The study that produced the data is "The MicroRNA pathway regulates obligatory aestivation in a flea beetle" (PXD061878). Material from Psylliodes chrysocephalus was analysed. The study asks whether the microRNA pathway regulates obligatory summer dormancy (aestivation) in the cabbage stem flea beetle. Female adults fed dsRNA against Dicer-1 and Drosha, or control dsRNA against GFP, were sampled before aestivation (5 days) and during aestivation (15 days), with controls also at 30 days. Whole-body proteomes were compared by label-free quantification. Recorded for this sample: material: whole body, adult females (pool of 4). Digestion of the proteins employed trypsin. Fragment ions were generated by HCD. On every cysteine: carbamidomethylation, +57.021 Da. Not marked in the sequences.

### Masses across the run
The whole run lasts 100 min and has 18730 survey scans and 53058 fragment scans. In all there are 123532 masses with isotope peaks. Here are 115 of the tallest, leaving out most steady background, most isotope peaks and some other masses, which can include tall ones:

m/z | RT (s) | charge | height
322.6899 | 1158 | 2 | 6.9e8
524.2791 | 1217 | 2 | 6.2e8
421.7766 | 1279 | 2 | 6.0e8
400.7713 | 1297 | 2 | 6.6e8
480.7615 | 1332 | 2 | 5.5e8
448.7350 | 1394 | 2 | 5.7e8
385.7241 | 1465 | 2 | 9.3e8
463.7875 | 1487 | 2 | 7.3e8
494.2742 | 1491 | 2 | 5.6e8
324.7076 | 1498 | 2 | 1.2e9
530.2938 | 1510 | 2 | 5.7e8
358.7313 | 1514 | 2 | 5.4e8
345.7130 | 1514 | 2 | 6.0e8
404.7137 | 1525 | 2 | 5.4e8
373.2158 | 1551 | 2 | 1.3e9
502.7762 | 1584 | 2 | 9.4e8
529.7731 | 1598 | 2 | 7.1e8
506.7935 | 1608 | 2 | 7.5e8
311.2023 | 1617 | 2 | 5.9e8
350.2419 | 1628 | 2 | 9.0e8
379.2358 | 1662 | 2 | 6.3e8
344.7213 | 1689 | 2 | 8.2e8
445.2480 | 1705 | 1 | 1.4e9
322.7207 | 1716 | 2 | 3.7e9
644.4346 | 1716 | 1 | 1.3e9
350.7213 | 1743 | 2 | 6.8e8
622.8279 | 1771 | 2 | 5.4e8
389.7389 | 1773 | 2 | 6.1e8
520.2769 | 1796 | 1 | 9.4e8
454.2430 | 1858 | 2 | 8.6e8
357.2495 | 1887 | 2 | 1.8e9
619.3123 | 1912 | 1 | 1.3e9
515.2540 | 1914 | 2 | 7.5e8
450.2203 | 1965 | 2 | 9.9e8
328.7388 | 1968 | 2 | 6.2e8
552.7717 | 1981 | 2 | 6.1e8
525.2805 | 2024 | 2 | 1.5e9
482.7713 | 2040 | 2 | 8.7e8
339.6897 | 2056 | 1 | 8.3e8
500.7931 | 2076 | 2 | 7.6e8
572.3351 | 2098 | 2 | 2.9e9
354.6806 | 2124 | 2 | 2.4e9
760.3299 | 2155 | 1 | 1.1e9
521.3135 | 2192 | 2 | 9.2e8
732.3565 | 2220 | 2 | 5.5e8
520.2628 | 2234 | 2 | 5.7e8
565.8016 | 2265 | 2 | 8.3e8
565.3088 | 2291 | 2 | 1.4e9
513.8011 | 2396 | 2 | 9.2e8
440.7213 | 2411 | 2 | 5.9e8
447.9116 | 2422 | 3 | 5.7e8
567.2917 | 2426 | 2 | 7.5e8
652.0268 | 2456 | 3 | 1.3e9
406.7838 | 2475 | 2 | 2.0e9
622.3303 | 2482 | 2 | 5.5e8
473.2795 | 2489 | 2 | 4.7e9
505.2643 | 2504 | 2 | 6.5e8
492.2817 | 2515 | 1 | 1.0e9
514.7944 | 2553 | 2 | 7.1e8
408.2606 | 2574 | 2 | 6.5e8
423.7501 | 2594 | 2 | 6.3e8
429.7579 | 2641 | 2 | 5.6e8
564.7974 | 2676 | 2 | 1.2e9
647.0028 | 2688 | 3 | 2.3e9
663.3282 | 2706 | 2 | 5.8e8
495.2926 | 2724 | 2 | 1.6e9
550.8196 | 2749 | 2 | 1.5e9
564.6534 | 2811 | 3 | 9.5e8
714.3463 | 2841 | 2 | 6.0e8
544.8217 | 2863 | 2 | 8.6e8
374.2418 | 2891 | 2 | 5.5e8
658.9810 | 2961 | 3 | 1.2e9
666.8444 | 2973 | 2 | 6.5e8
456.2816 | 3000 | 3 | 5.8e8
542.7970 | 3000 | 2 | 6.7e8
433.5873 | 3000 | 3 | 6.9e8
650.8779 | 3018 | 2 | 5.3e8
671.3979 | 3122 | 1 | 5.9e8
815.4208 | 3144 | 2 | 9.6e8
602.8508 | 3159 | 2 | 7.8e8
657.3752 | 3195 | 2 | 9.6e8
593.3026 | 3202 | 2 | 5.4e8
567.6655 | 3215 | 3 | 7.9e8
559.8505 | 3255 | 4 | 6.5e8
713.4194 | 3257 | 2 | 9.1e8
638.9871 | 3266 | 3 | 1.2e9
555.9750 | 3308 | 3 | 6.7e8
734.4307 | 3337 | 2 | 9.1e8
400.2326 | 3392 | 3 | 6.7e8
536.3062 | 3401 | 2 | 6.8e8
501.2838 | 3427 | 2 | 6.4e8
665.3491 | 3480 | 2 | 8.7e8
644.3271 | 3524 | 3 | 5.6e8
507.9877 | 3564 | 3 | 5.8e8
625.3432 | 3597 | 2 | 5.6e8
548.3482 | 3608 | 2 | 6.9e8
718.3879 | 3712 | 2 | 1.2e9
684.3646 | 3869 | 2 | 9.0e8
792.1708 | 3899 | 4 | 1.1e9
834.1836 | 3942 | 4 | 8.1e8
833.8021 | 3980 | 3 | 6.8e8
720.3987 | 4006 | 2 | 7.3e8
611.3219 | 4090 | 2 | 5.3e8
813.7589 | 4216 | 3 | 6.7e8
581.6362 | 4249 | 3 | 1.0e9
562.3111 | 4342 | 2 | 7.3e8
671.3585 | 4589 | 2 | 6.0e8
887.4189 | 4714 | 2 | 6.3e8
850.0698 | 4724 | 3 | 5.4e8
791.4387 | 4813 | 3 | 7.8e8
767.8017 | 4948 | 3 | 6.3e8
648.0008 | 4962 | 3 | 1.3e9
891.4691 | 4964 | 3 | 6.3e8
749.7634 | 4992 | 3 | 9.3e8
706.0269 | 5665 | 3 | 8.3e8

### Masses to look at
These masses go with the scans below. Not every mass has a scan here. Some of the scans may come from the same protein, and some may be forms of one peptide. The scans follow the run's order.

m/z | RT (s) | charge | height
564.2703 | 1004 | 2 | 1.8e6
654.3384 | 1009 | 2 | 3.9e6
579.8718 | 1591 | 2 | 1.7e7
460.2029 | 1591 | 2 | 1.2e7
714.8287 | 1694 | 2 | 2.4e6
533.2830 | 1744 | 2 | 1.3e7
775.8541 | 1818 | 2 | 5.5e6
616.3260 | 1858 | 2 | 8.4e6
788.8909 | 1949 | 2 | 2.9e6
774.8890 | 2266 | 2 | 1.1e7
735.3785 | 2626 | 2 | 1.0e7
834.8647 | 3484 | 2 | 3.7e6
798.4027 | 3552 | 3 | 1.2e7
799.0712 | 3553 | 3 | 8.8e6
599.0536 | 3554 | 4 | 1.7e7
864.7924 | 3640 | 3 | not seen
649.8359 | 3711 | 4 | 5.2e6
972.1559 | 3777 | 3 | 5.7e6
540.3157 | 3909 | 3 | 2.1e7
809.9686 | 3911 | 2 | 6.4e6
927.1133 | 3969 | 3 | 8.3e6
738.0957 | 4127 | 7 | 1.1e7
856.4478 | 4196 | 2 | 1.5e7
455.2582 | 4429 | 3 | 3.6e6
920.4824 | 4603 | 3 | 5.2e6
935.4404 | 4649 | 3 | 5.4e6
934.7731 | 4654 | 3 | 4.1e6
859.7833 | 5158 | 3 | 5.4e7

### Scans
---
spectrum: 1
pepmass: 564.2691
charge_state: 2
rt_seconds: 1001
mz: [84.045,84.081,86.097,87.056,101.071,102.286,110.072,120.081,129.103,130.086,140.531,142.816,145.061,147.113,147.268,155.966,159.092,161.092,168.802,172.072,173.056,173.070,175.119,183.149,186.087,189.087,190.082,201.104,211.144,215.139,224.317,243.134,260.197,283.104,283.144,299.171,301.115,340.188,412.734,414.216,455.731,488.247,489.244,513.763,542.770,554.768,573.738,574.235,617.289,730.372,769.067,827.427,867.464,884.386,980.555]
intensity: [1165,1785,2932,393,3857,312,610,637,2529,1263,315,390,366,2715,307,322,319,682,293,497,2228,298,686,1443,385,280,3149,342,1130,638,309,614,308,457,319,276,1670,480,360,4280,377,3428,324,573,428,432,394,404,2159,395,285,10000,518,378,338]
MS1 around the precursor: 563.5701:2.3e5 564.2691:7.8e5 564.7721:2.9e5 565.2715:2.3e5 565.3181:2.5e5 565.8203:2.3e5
Likeliest peptide: DGQPIEPSER (95%)
Protein: Obscurin (PSYICH_LOCUS8494, A0A9P0GAI6)
Interpreted peaks:
84.045,imm E-H2O
86.097,imm L/I
101.071,imm Q
145.061,a2
173.056,b2
175.119,y1
183.149,internal-PI-CO
186.087,internal-GQ
211.144,internal-PI
215.139,internal-IE-CO
243.134,internal-IE
283.104,b3-H2O
301.115,b3
340.188,internal-PIE
414.216,y7++
488.247,y4
617.289,y5
730.372,y6
827.427,y7

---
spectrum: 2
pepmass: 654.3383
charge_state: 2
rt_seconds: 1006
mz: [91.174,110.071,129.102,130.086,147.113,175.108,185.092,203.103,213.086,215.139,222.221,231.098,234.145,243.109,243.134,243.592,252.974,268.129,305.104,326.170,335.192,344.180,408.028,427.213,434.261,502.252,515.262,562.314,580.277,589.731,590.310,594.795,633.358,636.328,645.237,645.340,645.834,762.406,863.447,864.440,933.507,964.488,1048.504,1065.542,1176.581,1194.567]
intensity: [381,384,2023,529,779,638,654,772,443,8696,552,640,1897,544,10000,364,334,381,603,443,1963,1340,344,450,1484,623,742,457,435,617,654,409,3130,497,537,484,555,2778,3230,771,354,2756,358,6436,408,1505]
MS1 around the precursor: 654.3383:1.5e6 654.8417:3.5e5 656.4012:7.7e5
Likeliest peptide: IETTTEAQVTSK (99%)
Protein: Obscurin (PSYICH_LOCUS8494, A0A9P0GAI6)
Interpreted peaks:
129.102,y1-H2O
130.086,y1-NH3
147.113,y1
175.108,internal-TT-CO
185.092,internal-TT-H2O
203.103,internal-TT
213.086,internal-ET-H2O
215.139,a2
231.098,internal-ET
234.145,y2
243.134,b2
326.170,b3-H2O
335.192,y3
344.180,b3
427.213,b4-H2O
434.261,y4
562.314,y5
633.358,y6
645.340,precursor-H2O++
645.834,precursor-NH3++
762.406,y7
863.447,y8
964.488,y9
1048.504,y10-NH3
1065.542,y10
1176.581,y11-H2O

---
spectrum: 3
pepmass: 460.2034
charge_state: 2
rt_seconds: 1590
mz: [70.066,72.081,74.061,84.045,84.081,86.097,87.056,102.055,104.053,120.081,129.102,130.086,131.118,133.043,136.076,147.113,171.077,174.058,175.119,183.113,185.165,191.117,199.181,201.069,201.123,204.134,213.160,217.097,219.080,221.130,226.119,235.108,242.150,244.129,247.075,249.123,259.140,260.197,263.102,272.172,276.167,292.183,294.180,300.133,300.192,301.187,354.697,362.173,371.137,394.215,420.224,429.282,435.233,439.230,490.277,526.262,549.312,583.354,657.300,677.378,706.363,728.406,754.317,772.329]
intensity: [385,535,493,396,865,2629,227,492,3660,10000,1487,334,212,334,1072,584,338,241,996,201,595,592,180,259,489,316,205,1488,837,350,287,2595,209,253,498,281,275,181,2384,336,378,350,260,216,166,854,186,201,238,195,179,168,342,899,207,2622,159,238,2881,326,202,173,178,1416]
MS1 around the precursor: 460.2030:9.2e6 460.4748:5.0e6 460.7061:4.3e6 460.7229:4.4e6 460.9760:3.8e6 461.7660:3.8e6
Likeliest peptide: FDMSYTR (99%)
Protein: Obscurin (PSYICH_LOCUS8494, A0A9P0GAI6)
Interpreted peaks:
74.061,imm T
104.053,imm M
120.081,imm F
136.076,imm Y
175.119,y1
201.069,internal-MS-H2O
219.080,internal-MS
235.108,a2
247.075,internal-DM
259.140,y2-NH3
263.102,b2
276.167,y2
439.230,y3
526.262,y4
657.300,y5
754.317,y6-H2O
772.329,y6

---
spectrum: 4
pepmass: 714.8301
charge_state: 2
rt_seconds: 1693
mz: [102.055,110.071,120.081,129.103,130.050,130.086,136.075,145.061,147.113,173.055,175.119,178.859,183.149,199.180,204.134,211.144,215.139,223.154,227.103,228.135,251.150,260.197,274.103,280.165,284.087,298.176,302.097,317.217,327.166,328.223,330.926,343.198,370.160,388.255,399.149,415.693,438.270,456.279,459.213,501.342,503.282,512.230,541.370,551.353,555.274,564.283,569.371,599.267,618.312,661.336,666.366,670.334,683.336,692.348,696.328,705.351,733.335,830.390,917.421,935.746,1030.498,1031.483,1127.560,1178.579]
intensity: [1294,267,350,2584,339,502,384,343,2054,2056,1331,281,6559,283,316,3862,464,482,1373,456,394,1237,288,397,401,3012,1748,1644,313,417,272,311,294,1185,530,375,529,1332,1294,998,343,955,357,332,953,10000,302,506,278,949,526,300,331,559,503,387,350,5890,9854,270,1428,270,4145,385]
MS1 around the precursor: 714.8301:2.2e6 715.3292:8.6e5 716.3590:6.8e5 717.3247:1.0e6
Likeliest peptide: DGEPISPDDENIK (99%)
Protein: Obscurin (PSYICH_LOCUS8494, A0A9P0GAI6)
Interpreted peaks:
102.055,imm E
129.103,y1-H2O
130.086,y1-NH3
145.061,a2
147.113,y1
173.055,b2
183.149,internal-PI-CO
211.144,internal-PI
227.103,internal-EP
228.135,internal-NI
260.197,y2
274.103,a3
280.165,internal-PIS-H2O
284.087,b3-H2O
298.176,internal-PIS
302.097,b3
399.149,b4
415.693,y7++
459.213,y8++
503.282,y4
512.230,b5
555.274,y10-H2O++
564.283,y10++
599.267,b6
618.312,y5
696.328,b7
733.335,y6
830.390,y7
917.421,y8
1030.498,y9
1127.560,y10

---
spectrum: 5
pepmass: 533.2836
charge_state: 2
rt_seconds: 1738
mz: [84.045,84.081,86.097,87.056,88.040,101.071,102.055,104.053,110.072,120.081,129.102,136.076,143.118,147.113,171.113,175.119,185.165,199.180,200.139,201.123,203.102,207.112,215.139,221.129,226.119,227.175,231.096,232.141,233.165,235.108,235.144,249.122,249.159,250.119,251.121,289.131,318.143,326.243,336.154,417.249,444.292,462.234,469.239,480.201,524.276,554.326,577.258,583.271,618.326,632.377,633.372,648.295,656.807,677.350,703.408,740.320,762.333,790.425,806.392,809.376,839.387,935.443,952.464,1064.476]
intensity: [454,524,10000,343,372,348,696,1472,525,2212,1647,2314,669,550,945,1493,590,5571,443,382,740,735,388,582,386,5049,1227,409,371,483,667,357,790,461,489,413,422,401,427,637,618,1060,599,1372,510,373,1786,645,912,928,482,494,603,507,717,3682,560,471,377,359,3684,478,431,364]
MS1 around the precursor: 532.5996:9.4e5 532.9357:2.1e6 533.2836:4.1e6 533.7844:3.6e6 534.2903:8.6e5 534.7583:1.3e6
Likeliest peptide: LLVYDTEGR (99%)
Protein: Obscurin (PSYICH_LOCUS8494, A0A9P0GAI6)
Interpreted peaks:
84.045,imm E-H2O
86.097,imm L/I
88.040,imm D
102.055,imm E
136.076,imm Y
175.119,y1
199.180,a2
203.102,internal-TE-CO
227.175,b2
231.096,internal-TE
232.141,y2
289.131,y5++
326.243,b3
462.234,y4
524.276,precursor-H2O++
577.258,y5
740.320,y6
839.387,y7
935.443,y8-NH3
952.464,y8

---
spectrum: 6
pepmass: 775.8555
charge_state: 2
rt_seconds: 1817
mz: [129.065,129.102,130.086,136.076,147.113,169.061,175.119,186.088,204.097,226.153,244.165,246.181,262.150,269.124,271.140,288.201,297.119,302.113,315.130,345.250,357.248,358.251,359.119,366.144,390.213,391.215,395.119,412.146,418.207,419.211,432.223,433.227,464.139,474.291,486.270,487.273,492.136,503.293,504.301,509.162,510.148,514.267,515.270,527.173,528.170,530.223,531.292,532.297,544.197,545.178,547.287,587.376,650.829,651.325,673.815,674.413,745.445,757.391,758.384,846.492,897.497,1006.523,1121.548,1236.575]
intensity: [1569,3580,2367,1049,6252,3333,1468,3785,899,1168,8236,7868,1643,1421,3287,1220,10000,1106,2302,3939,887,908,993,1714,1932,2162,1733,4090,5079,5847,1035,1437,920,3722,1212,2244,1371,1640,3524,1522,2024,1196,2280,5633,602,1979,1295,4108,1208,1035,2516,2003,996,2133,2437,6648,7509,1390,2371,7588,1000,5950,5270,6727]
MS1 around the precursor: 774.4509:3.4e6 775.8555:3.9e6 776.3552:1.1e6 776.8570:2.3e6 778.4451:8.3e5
Likeliest peptide: EGQDDCTASLEVVK (99%)
Protein: Obscurin (PSYICH_LOCUS8494, A0A9P0GAI6)
Interpreted peaks:
129.102,y1-H2O
130.086,y1-NH3
147.113,y1
169.061,b2-H2O
186.088,internal-GQ
246.181,y2
297.119,b3-H2O
315.130,b3
345.250,y3
359.119,internal-QDD
412.146,b4-H2O
474.291,y4
492.136,internal-DDCT
527.173,b5-H2O
545.178,b5
587.376,y5
673.815,y12-H2O++
674.413,y6
745.445,y7
846.492,y8
1006.523,y9
1121.548,y10
1236.575,y11

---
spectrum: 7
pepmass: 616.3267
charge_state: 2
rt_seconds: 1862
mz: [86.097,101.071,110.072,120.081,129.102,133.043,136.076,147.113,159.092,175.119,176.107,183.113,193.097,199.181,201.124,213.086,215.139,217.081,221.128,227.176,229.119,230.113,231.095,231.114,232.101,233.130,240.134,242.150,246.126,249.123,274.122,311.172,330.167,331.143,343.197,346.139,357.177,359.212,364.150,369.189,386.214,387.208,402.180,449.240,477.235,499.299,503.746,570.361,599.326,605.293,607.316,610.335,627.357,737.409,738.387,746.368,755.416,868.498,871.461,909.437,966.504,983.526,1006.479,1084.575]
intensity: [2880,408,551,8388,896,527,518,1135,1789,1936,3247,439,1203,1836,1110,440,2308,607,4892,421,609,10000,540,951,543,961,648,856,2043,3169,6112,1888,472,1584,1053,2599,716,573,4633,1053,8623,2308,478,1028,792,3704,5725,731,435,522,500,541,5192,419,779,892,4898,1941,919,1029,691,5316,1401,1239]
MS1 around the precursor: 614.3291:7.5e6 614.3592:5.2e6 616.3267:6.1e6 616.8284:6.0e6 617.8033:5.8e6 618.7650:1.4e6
Likeliest peptide: FTDLQQLPNR (99%)
Protein: Obscurin (PSYICH_LOCUS8494, A0A9P0GAI6)
Interpreted peaks:
86.097,imm L/I
101.071,imm Q
120.081,imm F
175.119,y1
201.124,internal-DL-CO
217.081,internal-TD
221.128,a2
229.119,internal-DL
231.114,b2-H2O
242.150,internal-LQ
249.123,b2
330.167,internal-TDL
346.139,b3-H2O
357.177,internal-DLQ
364.150,b3
369.189,y3-NH3
386.214,y3
449.240,a4
477.235,b4
499.299,y4
605.293,b5
607.316,precursor-H2O++
610.335,y5-NH3
627.357,y5
738.387,y6-NH3
755.416,y6
868.498,y7
966.504,y8-NH3
983.526,y8
1084.575,y9

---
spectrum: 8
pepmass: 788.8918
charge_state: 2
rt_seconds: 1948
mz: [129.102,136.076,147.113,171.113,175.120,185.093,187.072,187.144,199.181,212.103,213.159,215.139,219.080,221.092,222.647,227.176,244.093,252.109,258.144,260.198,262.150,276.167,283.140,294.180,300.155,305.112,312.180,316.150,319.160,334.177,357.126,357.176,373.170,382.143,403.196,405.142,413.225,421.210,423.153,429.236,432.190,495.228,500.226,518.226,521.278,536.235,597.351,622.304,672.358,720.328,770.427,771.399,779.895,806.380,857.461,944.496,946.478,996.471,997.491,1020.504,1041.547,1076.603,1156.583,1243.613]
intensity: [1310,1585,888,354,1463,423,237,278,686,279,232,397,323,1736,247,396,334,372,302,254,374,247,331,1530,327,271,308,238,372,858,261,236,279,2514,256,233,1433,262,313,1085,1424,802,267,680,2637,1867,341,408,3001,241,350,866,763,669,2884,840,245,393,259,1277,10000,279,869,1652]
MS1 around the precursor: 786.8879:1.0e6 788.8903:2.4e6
Likeliest peptide: YGISDPSPYAITHR (99%)
Protein: Obscurin (PSYICH_LOCUS8494, A0A9P0GAI6)
Interpreted peaks:
136.076,imm Y
171.113,internal-GI
175.120,y1
185.093,internal-PS
187.144,internal-IT-CO
215.139,internal-IT
221.092,b2
258.144,internal-GIS
312.180,y2
316.150,internal-ISD
334.177,b3
373.170,internal-GISD
403.196,b4-H2O
413.225,y3
421.210,b4
429.236,y7++
518.226,b5-H2O
521.278,y9++
536.235,b5
597.351,y5
622.304,y11++
720.328,b7
779.895,precursor-H2O++
857.461,y7
944.496,y8
1041.547,y9
1156.583,y10
1243.613,y11

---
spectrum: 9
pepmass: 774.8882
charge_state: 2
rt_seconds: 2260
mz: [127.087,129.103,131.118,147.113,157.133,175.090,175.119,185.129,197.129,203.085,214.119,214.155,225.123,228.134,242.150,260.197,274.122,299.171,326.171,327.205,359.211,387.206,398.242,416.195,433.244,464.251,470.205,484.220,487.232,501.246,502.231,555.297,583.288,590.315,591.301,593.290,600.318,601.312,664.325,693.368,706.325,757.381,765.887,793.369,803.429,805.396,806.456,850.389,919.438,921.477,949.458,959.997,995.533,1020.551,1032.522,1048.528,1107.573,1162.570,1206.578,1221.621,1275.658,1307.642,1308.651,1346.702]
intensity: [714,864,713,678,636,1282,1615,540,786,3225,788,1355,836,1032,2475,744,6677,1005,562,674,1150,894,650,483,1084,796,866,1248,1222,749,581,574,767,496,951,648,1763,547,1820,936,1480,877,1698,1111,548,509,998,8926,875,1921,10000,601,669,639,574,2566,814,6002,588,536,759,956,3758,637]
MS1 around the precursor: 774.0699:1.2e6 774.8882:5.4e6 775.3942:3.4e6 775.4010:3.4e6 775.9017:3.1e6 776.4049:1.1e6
Likeliest peptide: AMAINVVGEAETTSR (99%)
Protein: Obscurin (PSYICH_LOCUS8494, A0A9P0GAI6)
Interpreted peaks:
157.133,internal-AI-CO
175.090,a2
175.119,y1
185.129,internal-AI
203.085,b2
214.119,internal-NV
228.134,internal-IN
274.122,b3
299.171,internal-AIN
327.205,internal-INV
359.211,a4
387.206,b4
398.242,internal-AINV
464.251,y4
484.220,b5-NH3
501.246,b5
583.288,b6-NH3
593.290,y5
600.318,b6
664.325,y6
765.887,precursor-H2O++
793.369,y7
850.389,y8
949.458,y9
1048.528,y10
1162.570,y11
1275.658,y12
1346.702,y13
Probably mixed in: IQSNSVDIQINYR (2+, m/z 775.40): b2 242.150, y5 693.368, y6 806.456, y7 921.477, y8 1020.551, y9 1107.573, y10 1221.621, y11 1308.651

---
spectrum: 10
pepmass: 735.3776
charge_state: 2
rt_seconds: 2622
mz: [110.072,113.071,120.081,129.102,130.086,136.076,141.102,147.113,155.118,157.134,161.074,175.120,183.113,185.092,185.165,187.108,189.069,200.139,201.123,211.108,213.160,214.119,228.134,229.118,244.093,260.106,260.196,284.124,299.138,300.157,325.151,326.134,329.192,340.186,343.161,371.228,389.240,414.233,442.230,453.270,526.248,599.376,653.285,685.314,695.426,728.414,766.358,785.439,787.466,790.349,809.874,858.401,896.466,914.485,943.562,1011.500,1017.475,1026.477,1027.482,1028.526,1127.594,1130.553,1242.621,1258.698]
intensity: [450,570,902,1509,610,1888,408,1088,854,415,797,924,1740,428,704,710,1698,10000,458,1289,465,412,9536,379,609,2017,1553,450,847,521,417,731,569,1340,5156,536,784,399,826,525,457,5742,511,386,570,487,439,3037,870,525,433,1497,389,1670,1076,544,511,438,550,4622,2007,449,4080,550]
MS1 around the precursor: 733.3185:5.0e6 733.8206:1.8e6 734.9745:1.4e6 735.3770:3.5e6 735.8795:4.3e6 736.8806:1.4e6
Likeliest peptide: NLDVNEGEPLELK (99%)
Protein: Obscurin (PSYICH_LOCUS8494, A0A9P0GAI6)
Interpreted peaks:
129.102,y1-H2O
130.086,y1-NH3
147.113,y1
200.139,a2
201.123,internal-LD-CO
211.108,b2-NH3
214.119,internal-VN
228.134,b2
229.118,internal-LD
244.093,internal-NE
260.196,y2
284.124,internal-GEP
325.151,b3-H2O
326.134,b3-NH3
340.186,internal-EPL
343.161,b3
371.228,y3-H2O
389.240,y3
414.233,a4
442.230,b4
453.270,internal-PLEL
599.376,y5
685.314,b6
728.414,y6
785.439,y7
896.466,y8-H2O
914.485,y8
1011.500,y9-NH3
1028.526,y9
1127.594,y10
1242.621,y11

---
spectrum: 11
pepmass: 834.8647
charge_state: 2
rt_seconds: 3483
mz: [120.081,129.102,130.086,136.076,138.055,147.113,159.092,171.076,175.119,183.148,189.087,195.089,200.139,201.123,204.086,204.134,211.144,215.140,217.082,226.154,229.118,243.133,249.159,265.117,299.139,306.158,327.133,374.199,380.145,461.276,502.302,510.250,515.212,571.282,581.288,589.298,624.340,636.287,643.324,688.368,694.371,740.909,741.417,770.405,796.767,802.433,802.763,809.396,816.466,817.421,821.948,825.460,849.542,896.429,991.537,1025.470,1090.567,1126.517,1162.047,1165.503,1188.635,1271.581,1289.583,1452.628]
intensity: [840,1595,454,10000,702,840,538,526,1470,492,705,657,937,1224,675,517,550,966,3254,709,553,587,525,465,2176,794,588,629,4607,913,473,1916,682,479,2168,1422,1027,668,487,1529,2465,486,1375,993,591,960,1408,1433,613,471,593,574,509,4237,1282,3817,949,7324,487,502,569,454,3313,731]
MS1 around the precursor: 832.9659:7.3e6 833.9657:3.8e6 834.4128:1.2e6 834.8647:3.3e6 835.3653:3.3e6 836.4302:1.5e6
Likeliest peptide: TDYYTESDIAGFMR (99%)
Protein: Obscurin (PSYICH_LOCUS8494, A0A9P0GAI6)
Interpreted peaks:
120.081,imm F
136.076,imm Y
175.119,y1
189.087,a2
201.123,internal-DI-CO
217.082,b2
229.118,internal-DI
265.117,internal-YT
299.139,internal-YY-CO
306.158,y2
327.133,internal-YY
380.145,b3
510.250,y4
581.288,y5
636.287,y11-H2O++
694.371,y6
809.396,y7
896.429,y8
1025.470,y9
1126.517,y10
1271.581,y11-H2O
1289.583,y11

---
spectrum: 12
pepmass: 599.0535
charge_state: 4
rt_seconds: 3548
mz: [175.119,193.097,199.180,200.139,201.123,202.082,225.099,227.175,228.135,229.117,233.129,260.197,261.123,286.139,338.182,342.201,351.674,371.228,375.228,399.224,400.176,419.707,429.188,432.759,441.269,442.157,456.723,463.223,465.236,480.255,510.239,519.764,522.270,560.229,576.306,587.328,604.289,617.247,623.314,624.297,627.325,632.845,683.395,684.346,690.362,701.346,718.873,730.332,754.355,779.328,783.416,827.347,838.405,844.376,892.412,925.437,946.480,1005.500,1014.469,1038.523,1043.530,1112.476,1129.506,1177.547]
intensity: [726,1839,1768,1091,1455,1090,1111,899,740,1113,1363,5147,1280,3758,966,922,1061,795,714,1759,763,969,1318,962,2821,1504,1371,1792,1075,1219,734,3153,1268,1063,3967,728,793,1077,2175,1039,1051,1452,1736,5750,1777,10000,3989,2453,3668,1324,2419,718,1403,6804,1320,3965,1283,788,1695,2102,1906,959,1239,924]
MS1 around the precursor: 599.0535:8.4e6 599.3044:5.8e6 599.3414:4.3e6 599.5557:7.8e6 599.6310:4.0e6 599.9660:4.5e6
Likeliest peptide: GYAHMGLNLGDLLISHPGGDDLK (99%)
Protein: Obscurin (PSYICH_LOCUS8494, A0A9P0GAI6)
Interpreted peaks:
193.097,a2
199.180,internal-LL-CO
200.139,internal-LN-CO
201.123,internal-IS
225.099,internal-SH
227.175,internal-LL
228.135,internal-LN
229.117,internal-DL
260.197,y2
286.139,internal-LGD
342.201,internal-DLL
375.228,y3
399.224,internal-LGDL
419.707,y8++
429.188,b4
442.157,internal-PGGDD
463.223,y9++
519.764,y10++
560.229,b5
576.306,y11++
604.289,y6
617.247,b6
632.845,y12++
690.362,y13++
701.346,y7
718.873,y14++
730.332,b7
827.347,b8-NH3
838.405,y8
844.376,b8
925.437,y9
1038.523,y10
1112.476,b11-NH3
1129.506,b11
Probably mixed in: LHSGDLMPYVGFGTFR (3+, m/z 599.63): y1 175.119, b3 338.182, y4 480.255, b6 623.314, y5 627.325, y6 684.346, b7 754.355, y7 783.416, y8 946.480, b9 1014.469, y9 1043.530

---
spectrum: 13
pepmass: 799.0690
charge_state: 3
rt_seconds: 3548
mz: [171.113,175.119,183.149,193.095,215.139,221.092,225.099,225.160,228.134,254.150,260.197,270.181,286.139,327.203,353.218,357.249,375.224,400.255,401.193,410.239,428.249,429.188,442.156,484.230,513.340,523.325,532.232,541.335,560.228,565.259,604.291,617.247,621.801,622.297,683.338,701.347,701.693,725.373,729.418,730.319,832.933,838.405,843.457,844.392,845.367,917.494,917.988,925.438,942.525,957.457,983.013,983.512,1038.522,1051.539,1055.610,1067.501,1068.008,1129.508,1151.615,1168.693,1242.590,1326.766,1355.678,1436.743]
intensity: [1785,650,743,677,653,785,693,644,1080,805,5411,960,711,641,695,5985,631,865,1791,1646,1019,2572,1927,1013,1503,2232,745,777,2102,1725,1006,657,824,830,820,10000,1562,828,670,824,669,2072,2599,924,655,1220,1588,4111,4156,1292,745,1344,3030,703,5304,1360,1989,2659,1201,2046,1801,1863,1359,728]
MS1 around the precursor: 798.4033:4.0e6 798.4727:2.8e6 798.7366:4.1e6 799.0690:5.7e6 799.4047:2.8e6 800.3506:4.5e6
Likeliest peptide: GYAHMGLNLGDLLISHPGGDDLK via the M+2 peak (99%)
Protein: Obscurin (PSYICH_LOCUS8494, A0A9P0GAI6)
Interpreted peaks:
171.113,internal-GL
193.095,a2
221.092,b2
225.099,internal-SH
228.134,internal-LN
260.197,y2
286.139,internal-LGD
375.224,y3
401.193,a4
429.188,b4
442.156,internal-PGGDD
532.232,a5
560.228,b5
565.259,b11++
604.291,y6
617.247,b6
621.801,b12++
622.297,b12++ isotope
683.338,y7-H2O
701.347,y7
838.405,y8
917.494,y18++
925.438,y9
957.457,b9
983.013,y19++
983.512,y19++ isotope
1038.522,y10
1051.539,y20++
1067.501,b21++
1068.008,b21++ isotope
1129.508,b11
1151.615,y11
1242.590,b12
1355.678,b13
1436.743,y14

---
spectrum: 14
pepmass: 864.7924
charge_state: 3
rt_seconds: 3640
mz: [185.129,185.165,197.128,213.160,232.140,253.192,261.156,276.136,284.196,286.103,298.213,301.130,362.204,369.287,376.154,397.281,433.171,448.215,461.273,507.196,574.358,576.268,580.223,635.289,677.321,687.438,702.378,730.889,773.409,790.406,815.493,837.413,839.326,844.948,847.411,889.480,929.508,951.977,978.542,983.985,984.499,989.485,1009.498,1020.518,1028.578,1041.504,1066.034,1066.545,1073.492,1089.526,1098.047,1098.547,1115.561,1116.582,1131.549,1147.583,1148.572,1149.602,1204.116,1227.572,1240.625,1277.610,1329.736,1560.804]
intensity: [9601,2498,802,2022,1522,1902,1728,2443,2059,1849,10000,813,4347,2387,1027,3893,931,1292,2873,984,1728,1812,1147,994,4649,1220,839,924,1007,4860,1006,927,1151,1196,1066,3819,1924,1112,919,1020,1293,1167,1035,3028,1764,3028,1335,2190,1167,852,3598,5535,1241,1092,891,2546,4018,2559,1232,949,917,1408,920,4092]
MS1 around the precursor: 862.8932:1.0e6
Likeliest peptide: IALVIDM[Oxidation]MKPENAGNYQLLVTNK via the M+1 peak (55%) / IALVIDMM[Oxidation]KPENAGNYQLLVTNK via the M+1 peak (40%)
The fragments leave the site open.
Protein: Obscurin (PSYICH_LOCUS8494, A0A9P0GAI6)
Interpreted peaks, assuming the first:
185.129,b2
185.165,internal-LV-CO
213.160,internal-LV
261.156,y2
284.196,internal-ALV
298.213,b3
362.204,y3
369.287,a4
376.154,internal-IDM[Oxidation]
397.281,b4
461.273,y4
507.196,internal-IDM[Oxidation]M
574.358,y5
687.438,y6
815.493,y7
844.948,y15++
983.985,y17++
1009.498,b18++
1041.504,y18++
1066.034,b19++
1089.526,y19-NH3++
1098.047,y19++
1098.547,y19++ isotope
1147.583,y20++
1204.116,y21++
1240.625,b11-NH3
1560.804,y14

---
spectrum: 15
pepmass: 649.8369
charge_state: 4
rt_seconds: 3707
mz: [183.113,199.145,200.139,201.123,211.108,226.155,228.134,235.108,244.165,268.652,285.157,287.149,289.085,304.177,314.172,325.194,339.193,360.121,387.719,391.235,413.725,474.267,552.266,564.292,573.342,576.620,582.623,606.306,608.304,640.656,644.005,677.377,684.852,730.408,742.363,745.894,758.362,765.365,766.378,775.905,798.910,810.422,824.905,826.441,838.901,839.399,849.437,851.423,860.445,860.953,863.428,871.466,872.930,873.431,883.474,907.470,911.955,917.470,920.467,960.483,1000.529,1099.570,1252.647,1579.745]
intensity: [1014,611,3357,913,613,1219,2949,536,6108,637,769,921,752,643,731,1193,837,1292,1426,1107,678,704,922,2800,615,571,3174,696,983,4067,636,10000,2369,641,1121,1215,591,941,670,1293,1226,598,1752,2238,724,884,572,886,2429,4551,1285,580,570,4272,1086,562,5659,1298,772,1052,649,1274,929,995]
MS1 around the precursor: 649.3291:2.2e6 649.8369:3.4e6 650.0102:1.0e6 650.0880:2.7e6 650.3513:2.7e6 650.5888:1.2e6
Likeliest peptide: FRPYLPPEIDFRPETSPYFPK (99%)
Protein: Obscurin (PSYICH_LOCUS8494, A0A9P0GAI6)
Interpreted peaks:
226.155,y2-H2O
244.165,y2
287.149,b2-NH3
304.177,b2
339.193,b5++
387.719,b6++
391.235,y3
552.266,internal-PPEID
564.292,b4
606.306,b10-NH3++
608.304,y15+++
640.656,y16+++
677.377,b5
684.852,y11++
742.363,y12++
798.910,y13++
863.428,y14++
911.955,y15++
960.483,y16++
1000.529,b8

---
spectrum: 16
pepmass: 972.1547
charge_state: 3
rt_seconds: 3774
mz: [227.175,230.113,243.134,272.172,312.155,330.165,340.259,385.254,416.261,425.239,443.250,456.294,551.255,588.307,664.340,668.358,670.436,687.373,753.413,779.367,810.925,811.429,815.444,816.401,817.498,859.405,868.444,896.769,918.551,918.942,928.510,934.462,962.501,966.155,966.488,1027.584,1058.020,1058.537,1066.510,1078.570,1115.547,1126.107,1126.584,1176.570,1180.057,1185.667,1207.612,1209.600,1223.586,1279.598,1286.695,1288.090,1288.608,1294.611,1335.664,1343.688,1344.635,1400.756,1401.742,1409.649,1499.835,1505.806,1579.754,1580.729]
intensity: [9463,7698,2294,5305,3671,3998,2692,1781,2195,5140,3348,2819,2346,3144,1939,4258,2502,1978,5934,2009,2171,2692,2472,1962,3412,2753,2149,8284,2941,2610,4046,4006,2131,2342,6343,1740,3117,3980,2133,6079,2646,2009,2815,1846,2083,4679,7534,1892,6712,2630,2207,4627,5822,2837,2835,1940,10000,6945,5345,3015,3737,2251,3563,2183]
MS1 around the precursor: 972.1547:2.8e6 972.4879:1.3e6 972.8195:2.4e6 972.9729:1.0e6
Likeliest peptide: IILESEDHEIDDGLKECTFTLAIPR (99%)
Protein: Obscurin (PSYICH_LOCUS8494, A0A9P0GAI6)
Interpreted peaks:
227.175,b2
243.134,internal-LE
272.172,y2
312.155,internal-LES-H2O
330.165,internal-LES
340.259,b3
385.254,y3
443.250,internal-ILES
456.294,y4
668.358,y11++
670.436,y6
753.413,y13++
810.925,y14++
811.429,y14++ isotope
817.498,y7
868.444,y15++
896.769,y23+++
918.551,y8
918.942,b16++
934.462,y24+++
966.155,precursor-H2O+++
966.488,precursor-NH3+++
1058.020,y18++
1066.510,b9
1078.570,y9
1115.547,y19++
1180.057,y20++
1207.612,y10
1223.586,y21++
1279.598,y22-NH3++
1288.090,y22++
1294.611,b11
1335.664,y23-H2O++
1344.635,y23++
1409.649,b12
1505.806,y13
1579.754,b14

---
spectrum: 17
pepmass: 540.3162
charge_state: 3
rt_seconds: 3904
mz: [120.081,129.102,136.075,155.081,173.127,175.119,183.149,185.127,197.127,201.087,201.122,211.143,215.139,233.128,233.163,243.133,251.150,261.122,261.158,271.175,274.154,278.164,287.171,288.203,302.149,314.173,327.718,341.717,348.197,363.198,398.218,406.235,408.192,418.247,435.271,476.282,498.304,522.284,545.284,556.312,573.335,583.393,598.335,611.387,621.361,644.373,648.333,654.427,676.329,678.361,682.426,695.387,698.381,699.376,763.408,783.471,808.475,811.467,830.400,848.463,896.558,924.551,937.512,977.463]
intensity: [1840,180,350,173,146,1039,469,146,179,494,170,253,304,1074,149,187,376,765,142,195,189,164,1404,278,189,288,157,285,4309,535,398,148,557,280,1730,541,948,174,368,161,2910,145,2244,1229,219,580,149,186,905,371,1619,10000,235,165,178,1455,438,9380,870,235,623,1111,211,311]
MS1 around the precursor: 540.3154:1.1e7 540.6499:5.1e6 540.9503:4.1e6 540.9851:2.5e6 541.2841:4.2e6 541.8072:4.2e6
Likeliest peptide: VRLEIAEIPYFIR (99%)
Protein: Obscurin (PSYICH_LOCUS8494, A0A9P0GAI6)
Interpreted peaks:
120.081,b2-NH3++
136.075,imm Y
175.119,y1
183.149,internal-IP-CO
185.127,internal-IA
201.087,internal-AE
211.143,internal-IP
215.139,internal-LE-CO
233.128,internal-PY-CO
233.163,internal-FI-CO
243.133,internal-LE
261.122,internal-PY
261.158,internal-FI
271.175,y2-NH3
288.203,y2
314.173,internal-EIA
341.717,b6++
348.197,y5++
406.235,b7++
408.192,internal-PYF
418.247,y3-NH3
435.271,y3
498.304,b4
583.393,a5
598.335,y4
611.387,b5
654.427,a6
678.361,y5-NH3
682.426,b6
695.387,y5
783.471,a7
808.475,y6
811.467,b7
896.558,a8
924.551,b8
937.512,y7

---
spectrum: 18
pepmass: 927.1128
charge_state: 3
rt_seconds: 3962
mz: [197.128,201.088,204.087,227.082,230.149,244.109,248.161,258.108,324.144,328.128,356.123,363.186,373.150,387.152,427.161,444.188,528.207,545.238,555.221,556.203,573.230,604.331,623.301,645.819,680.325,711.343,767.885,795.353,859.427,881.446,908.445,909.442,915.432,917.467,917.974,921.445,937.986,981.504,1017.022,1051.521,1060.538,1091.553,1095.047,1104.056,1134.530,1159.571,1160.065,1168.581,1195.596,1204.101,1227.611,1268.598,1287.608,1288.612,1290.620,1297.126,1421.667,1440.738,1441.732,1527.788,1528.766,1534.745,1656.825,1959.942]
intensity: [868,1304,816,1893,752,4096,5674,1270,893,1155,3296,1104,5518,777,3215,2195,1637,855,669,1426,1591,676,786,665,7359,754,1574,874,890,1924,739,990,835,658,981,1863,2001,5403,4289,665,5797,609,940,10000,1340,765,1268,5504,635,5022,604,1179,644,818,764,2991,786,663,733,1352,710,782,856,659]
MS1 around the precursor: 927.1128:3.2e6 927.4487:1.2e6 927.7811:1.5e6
Likeliest peptide: WGEAESSASLNILMRPEIDGPYDTK (99%)
Protein: Obscurin (PSYICH_LOCUS8494, A0A9P0GAI6)
Interpreted peaks:
201.088,internal-EA
230.149,y2-H2O
244.109,b2
248.161,y2
258.108,internal-GEA
363.186,y3
373.150,b3
387.152,internal-GEAE
444.188,b4
545.238,a5
555.221,b5-H2O
573.230,b5
623.301,y5
645.819,y11++
680.325,y6
711.343,y12++
767.885,y13++
795.353,y7
881.446,y15++
908.445,y8
921.445,precursor-NH3+++
937.986,y16++
981.504,y17++
1017.022,y18++
1051.521,y19-H2O++
1060.538,y19++
1095.047,y20-H2O++
1104.056,y20++
1134.530,y10
1159.571,y21-H2O++
1160.065,y21-NH3++
1168.581,y21++
1204.101,y22++
1288.612,y24-NH3++
1290.620,y11
1297.126,y24++
1421.667,y12
1534.745,y13

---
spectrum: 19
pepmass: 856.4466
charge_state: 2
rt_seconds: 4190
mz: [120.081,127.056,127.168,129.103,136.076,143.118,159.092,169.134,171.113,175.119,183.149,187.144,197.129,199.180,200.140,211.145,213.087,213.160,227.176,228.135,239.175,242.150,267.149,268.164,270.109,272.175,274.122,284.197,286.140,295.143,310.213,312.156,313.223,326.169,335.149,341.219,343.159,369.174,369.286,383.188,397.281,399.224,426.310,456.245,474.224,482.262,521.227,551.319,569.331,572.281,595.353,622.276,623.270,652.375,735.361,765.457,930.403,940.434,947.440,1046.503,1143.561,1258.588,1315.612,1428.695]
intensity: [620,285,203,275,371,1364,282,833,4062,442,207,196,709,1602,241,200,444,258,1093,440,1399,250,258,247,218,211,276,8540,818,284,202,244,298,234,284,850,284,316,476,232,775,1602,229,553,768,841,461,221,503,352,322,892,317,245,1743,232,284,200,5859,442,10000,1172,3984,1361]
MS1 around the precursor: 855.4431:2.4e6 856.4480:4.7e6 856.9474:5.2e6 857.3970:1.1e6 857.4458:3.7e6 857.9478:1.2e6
Likeliest peptide: AVIIGDPVPDITWCR (99%)
Protein: Obscurin (PSYICH_LOCUS8494, A0A9P0GAI6)
Interpreted peaks:
143.118,a2
159.092,imm W
169.134,internal-PV-CO
171.113,b2
175.119,y1
197.129,internal-PV
199.180,internal-II-CO
213.087,internal-DP
213.160,internal-VI
227.176,internal-II
270.109,internal-GDP
284.197,b3
286.140,internal-IGD
312.156,internal-DPV
326.169,internal-PDI
335.149,y2
369.174,internal-GDPV
369.286,a4
397.281,b4
399.224,internal-IIGD
474.224,y7++
521.227,y3
551.319,b6-H2O
569.331,b6
572.281,y9++
622.276,y4
735.361,y5
765.457,b8
947.440,y7
1046.503,y8
1143.561,y9
1258.588,y10
1315.612,y11
1428.695,y12

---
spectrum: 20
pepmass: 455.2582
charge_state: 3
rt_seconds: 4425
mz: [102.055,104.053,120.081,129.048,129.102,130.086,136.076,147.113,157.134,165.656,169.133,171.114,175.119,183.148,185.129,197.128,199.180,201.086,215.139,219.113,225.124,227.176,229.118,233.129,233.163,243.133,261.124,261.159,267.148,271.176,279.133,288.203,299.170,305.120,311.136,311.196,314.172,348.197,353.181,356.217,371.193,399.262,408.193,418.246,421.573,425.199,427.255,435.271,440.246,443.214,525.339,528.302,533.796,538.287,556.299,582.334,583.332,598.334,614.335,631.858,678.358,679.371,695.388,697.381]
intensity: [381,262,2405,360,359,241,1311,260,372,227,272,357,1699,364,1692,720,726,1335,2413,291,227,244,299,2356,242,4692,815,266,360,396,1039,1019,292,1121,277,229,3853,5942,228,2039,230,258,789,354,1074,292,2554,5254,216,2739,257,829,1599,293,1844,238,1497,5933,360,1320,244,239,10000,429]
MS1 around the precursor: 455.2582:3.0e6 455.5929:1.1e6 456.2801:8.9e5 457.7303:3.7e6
Against scan 17, this peptide measures about 255.17 Da lighter. Shared peaks include that scan's y1, y2, y3, y4, y5 and y5++. Shifted by that mass: that scan's b4 to 243.133 (b2 here), b5 to 356.217 (b3 here), b6 to 427.255 (b4 here), b7 to 556.299 (b5 here).
Likeliest peptide: LEIAEIPYFIR (99%)
Protein: Obscurin (PSYICH_LOCUS8494, A0A9P0GAI6)
Interpreted peaks:
102.055,imm E
120.081,imm F
136.076,imm Y
157.134,internal-IA-CO
175.119,y1
185.129,internal-IA
201.086,internal-AE
215.139,a2
225.124,b2-H2O
233.129,internal-PY-CO
233.163,internal-FI-CO
243.133,b2
261.124,internal-PY
261.159,internal-FI
271.176,y2-NH3
288.203,y2
314.172,internal-EIA
348.197,y5++
356.217,b3
399.262,a4
408.193,internal-PYF
418.246,y3-NH3
427.255,b4
435.271,y3
443.214,internal-EIAE
528.302,a5
538.287,b5-H2O
556.299,b5
598.334,y4
678.358,y5-NH3
695.388,y5

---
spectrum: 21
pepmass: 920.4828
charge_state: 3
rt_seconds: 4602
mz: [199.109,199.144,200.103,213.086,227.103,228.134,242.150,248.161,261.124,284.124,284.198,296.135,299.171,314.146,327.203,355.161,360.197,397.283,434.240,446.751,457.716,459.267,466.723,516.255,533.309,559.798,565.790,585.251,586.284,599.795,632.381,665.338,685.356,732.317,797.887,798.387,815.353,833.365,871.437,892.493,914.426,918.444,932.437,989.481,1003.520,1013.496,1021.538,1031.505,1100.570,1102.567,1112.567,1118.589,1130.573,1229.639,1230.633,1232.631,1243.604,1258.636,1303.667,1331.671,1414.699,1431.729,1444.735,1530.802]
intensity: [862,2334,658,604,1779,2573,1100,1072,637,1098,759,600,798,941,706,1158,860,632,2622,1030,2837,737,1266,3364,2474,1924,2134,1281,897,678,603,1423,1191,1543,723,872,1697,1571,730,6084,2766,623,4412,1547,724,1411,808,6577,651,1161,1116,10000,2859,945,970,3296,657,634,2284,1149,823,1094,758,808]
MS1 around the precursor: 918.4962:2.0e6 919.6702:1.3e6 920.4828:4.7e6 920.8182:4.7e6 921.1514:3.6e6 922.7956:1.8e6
Likeliest peptide: VVPGEATEFTVVVQANPEPYVVWTK (99%)
Protein: Obscurin (PSYICH_LOCUS8494, A0A9P0GAI6)
Interpreted peaks:
199.109,internal-PE-CO
199.144,b2
200.103,internal-QA
227.103,internal-PE
228.134,internal-VQ
248.161,y2
261.124,internal-PY
284.124,internal-PGE
299.171,internal-VQA
314.146,internal-QAN
327.203,internal-VVQ
355.161,internal-PGEA
434.240,y3
446.751,y7++
533.309,y4
559.798,y9++
585.251,internal-PGEATE
586.284,internal-PEPYV
632.381,y5
685.356,internal-PEPYVV
892.493,y7
1003.520,y8-H2O
1013.496,b10-H2O
1021.538,y8
1031.505,b10
1100.570,y9-H2O
1112.567,b11-H2O
1118.589,y9
1130.573,b11
1229.639,b12
1230.633,b12 isotope
1232.631,y10
1303.667,y11
1414.699,y12-NH3
1431.729,y12
1530.802,y13

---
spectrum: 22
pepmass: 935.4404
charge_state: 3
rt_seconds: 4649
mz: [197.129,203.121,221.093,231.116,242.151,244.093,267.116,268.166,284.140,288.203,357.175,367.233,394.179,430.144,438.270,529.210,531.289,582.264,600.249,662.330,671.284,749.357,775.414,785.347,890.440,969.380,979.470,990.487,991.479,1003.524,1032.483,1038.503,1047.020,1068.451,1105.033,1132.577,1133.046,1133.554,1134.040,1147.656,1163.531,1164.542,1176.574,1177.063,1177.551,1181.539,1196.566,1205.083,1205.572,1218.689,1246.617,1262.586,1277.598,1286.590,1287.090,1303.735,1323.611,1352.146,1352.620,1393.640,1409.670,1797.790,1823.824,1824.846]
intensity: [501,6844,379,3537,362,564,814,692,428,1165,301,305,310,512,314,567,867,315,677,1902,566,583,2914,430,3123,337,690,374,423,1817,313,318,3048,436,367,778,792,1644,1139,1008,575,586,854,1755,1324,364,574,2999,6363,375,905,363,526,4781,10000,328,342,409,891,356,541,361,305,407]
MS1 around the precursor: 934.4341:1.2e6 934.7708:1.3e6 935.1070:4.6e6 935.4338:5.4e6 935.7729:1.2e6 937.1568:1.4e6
Likeliest peptide: VMYGSGDLRPWMYNELDIMNELR via the M+2 peak (99%)
Protein: Obscurin (PSYICH_LOCUS8494, A0A9P0GAI6)
Interpreted peaks:
203.121,a2
221.093,internal-YG
231.116,b2
244.093,internal-NE
284.140,internal-PW
288.203,y2
357.175,internal-NEL
394.179,b3
531.289,y4
662.330,y5
775.414,y6
890.440,y7
979.470,b9
990.487,y15++
1003.524,y8
1038.503,y16-NH3++
1047.020,y16++
1132.577,y9
1133.046,y18++
1133.554,y18++ isotope
1176.574,y19++
1196.566,y20-NH3++
1205.083,y20++
1246.617,y10
1262.586,b11
1277.598,y21-H2O++
1286.590,y21++
1287.090,y21++ isotope
1393.640,b12
1409.670,y11
1823.824,y14

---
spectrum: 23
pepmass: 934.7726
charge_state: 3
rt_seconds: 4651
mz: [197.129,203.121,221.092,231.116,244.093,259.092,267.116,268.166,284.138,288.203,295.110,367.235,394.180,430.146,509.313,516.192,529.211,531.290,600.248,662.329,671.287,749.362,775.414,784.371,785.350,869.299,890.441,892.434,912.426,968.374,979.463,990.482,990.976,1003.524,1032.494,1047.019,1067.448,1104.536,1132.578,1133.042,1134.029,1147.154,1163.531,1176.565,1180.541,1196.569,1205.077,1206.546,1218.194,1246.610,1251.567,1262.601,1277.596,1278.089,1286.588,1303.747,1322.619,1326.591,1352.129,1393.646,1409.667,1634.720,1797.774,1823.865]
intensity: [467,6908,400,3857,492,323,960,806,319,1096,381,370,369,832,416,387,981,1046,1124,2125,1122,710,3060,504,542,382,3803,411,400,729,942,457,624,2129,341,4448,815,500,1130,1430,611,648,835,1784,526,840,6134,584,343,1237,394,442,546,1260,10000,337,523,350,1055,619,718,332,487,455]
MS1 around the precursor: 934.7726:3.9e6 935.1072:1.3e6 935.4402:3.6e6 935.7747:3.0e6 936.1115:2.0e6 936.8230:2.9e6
Likeliest peptide: VMYGSGDLRPWMYNELDIMNELR (99%)
Protein: Obscurin (PSYICH_LOCUS8494, A0A9P0GAI6)
Interpreted peaks:
203.121,a2
221.092,internal-YG
231.116,b2
244.093,internal-NE
267.116,internal-MY-CO
284.138,internal-PW
288.203,y2
295.110,internal-MY
394.180,b3
531.290,y4
662.329,y5
775.414,y6
890.441,y7
912.426,y14++
979.463,b9
990.482,y15++
990.976,y15++ isotope
1003.524,y8
1047.019,y16++
1104.536,y17++
1132.578,y9
1133.042,y18++
1176.565,y19++
1196.569,y20-NH3++
1205.077,y20++
1246.610,y10
1262.601,b11
1277.596,y21-H2O++
1278.089,y21-NH3++
1352.129,y22++
1393.646,b12
1409.667,y11
1823.865,y14

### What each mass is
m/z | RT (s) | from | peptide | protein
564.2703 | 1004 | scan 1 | DGQPIEPSER | Obscurin (A0A9P0GAI6)
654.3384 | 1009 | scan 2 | IETTTEAQVTSK | Obscurin (A0A9P0GAI6)
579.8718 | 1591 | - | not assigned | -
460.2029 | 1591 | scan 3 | FDMSYTR | Obscurin (A0A9P0GAI6)
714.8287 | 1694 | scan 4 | DGEPISPDDENIK | Obscurin (A0A9P0GAI6)
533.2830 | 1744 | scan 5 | LLVYDTEGR | Obscurin (A0A9P0GAI6)
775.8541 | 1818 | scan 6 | EGQDDCTASLEVVK | Obscurin (A0A9P0GAI6)
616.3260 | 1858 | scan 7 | FTDLQQLPNR | Obscurin (A0A9P0GAI6)
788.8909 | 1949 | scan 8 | YGISDPSPYAITHR | Obscurin (A0A9P0GAI6)
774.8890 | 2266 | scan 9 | AMAINVVGEAETTSR | Obscurin (A0A9P0GAI6)
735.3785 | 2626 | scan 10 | NLDVNEGEPLELK | Obscurin (A0A9P0GAI6)
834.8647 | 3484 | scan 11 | TDYYTESDIAGFMR | Obscurin (A0A9P0GAI6)
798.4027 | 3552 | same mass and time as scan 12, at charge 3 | GYAHMGLNLGDLLISHPGGDDLK | Obscurin (A0A9P0GAI6)
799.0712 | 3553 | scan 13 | GYAHMGLNLGDLLISHPGGDDLK via the M+2 peak | Obscurin (A0A9P0GAI6)
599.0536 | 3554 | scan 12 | GYAHMGLNLGDLLISHPGGDDLK | Obscurin (A0A9P0GAI6)
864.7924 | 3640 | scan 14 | IALVIDM[Oxidation]MKPENAGNYQLLVTNK via the M+1 peak (site uncertain) | Obscurin (A0A9P0GAI6)
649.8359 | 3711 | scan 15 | FRPYLPPEIDFRPETSPYFPK | Obscurin (A0A9P0GAI6)
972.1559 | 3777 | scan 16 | IILESEDHEIDDGLKECTFTLAIPR | Obscurin (A0A9P0GAI6)
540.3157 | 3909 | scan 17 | VRLEIAEIPYFIR | Obscurin (A0A9P0GAI6)
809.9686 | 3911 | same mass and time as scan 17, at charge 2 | VRLEIAEIPYFIR | Obscurin (A0A9P0GAI6)
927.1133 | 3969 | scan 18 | WGEAESSASLNILMRPEIDGPYDTK | Obscurin (A0A9P0GAI6)
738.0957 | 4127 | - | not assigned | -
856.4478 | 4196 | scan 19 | AVIIGDPVPDITWCR | Obscurin (A0A9P0GAI6)
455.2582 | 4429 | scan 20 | LEIAEIPYFIR | Obscurin (A0A9P0GAI6)
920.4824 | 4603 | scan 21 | VVPGEATEFTVVVQANPEPYVVWTK | Obscurin (A0A9P0GAI6)
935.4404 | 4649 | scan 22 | VMYGSGDLRPWMYNELDIMNELR via the M+2 peak | Obscurin (A0A9P0GAI6)
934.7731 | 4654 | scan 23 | VMYGSGDLRPWMYNELDIMNELR | Obscurin (A0A9P0GAI6)
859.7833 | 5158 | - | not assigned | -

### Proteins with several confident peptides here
- Scans 1, 2, 3, 4, 5, 6, 7, 8, 9, 10, 11, 12, 13, 14, 15, 16, 17, 18, 19, 20, 21, 22 and 23: 21 peptides of Obscurin (PSYICH_LOCUS8494, A0A9P0GAI6). These scans cover residues 1800-1814, 1829-1853, 1870-1919, 2028-2039, 2055-2069, 2086-2098, 2114-2126, 2232-2254, 2415-2424, 2481-2490, 2553-2566, 2775-2788, 2798-2818, 2881-2887, 2921-2933, 3078-3100, 3137-3150, 3163-3185 and 3282-3290 of its 4074 residues.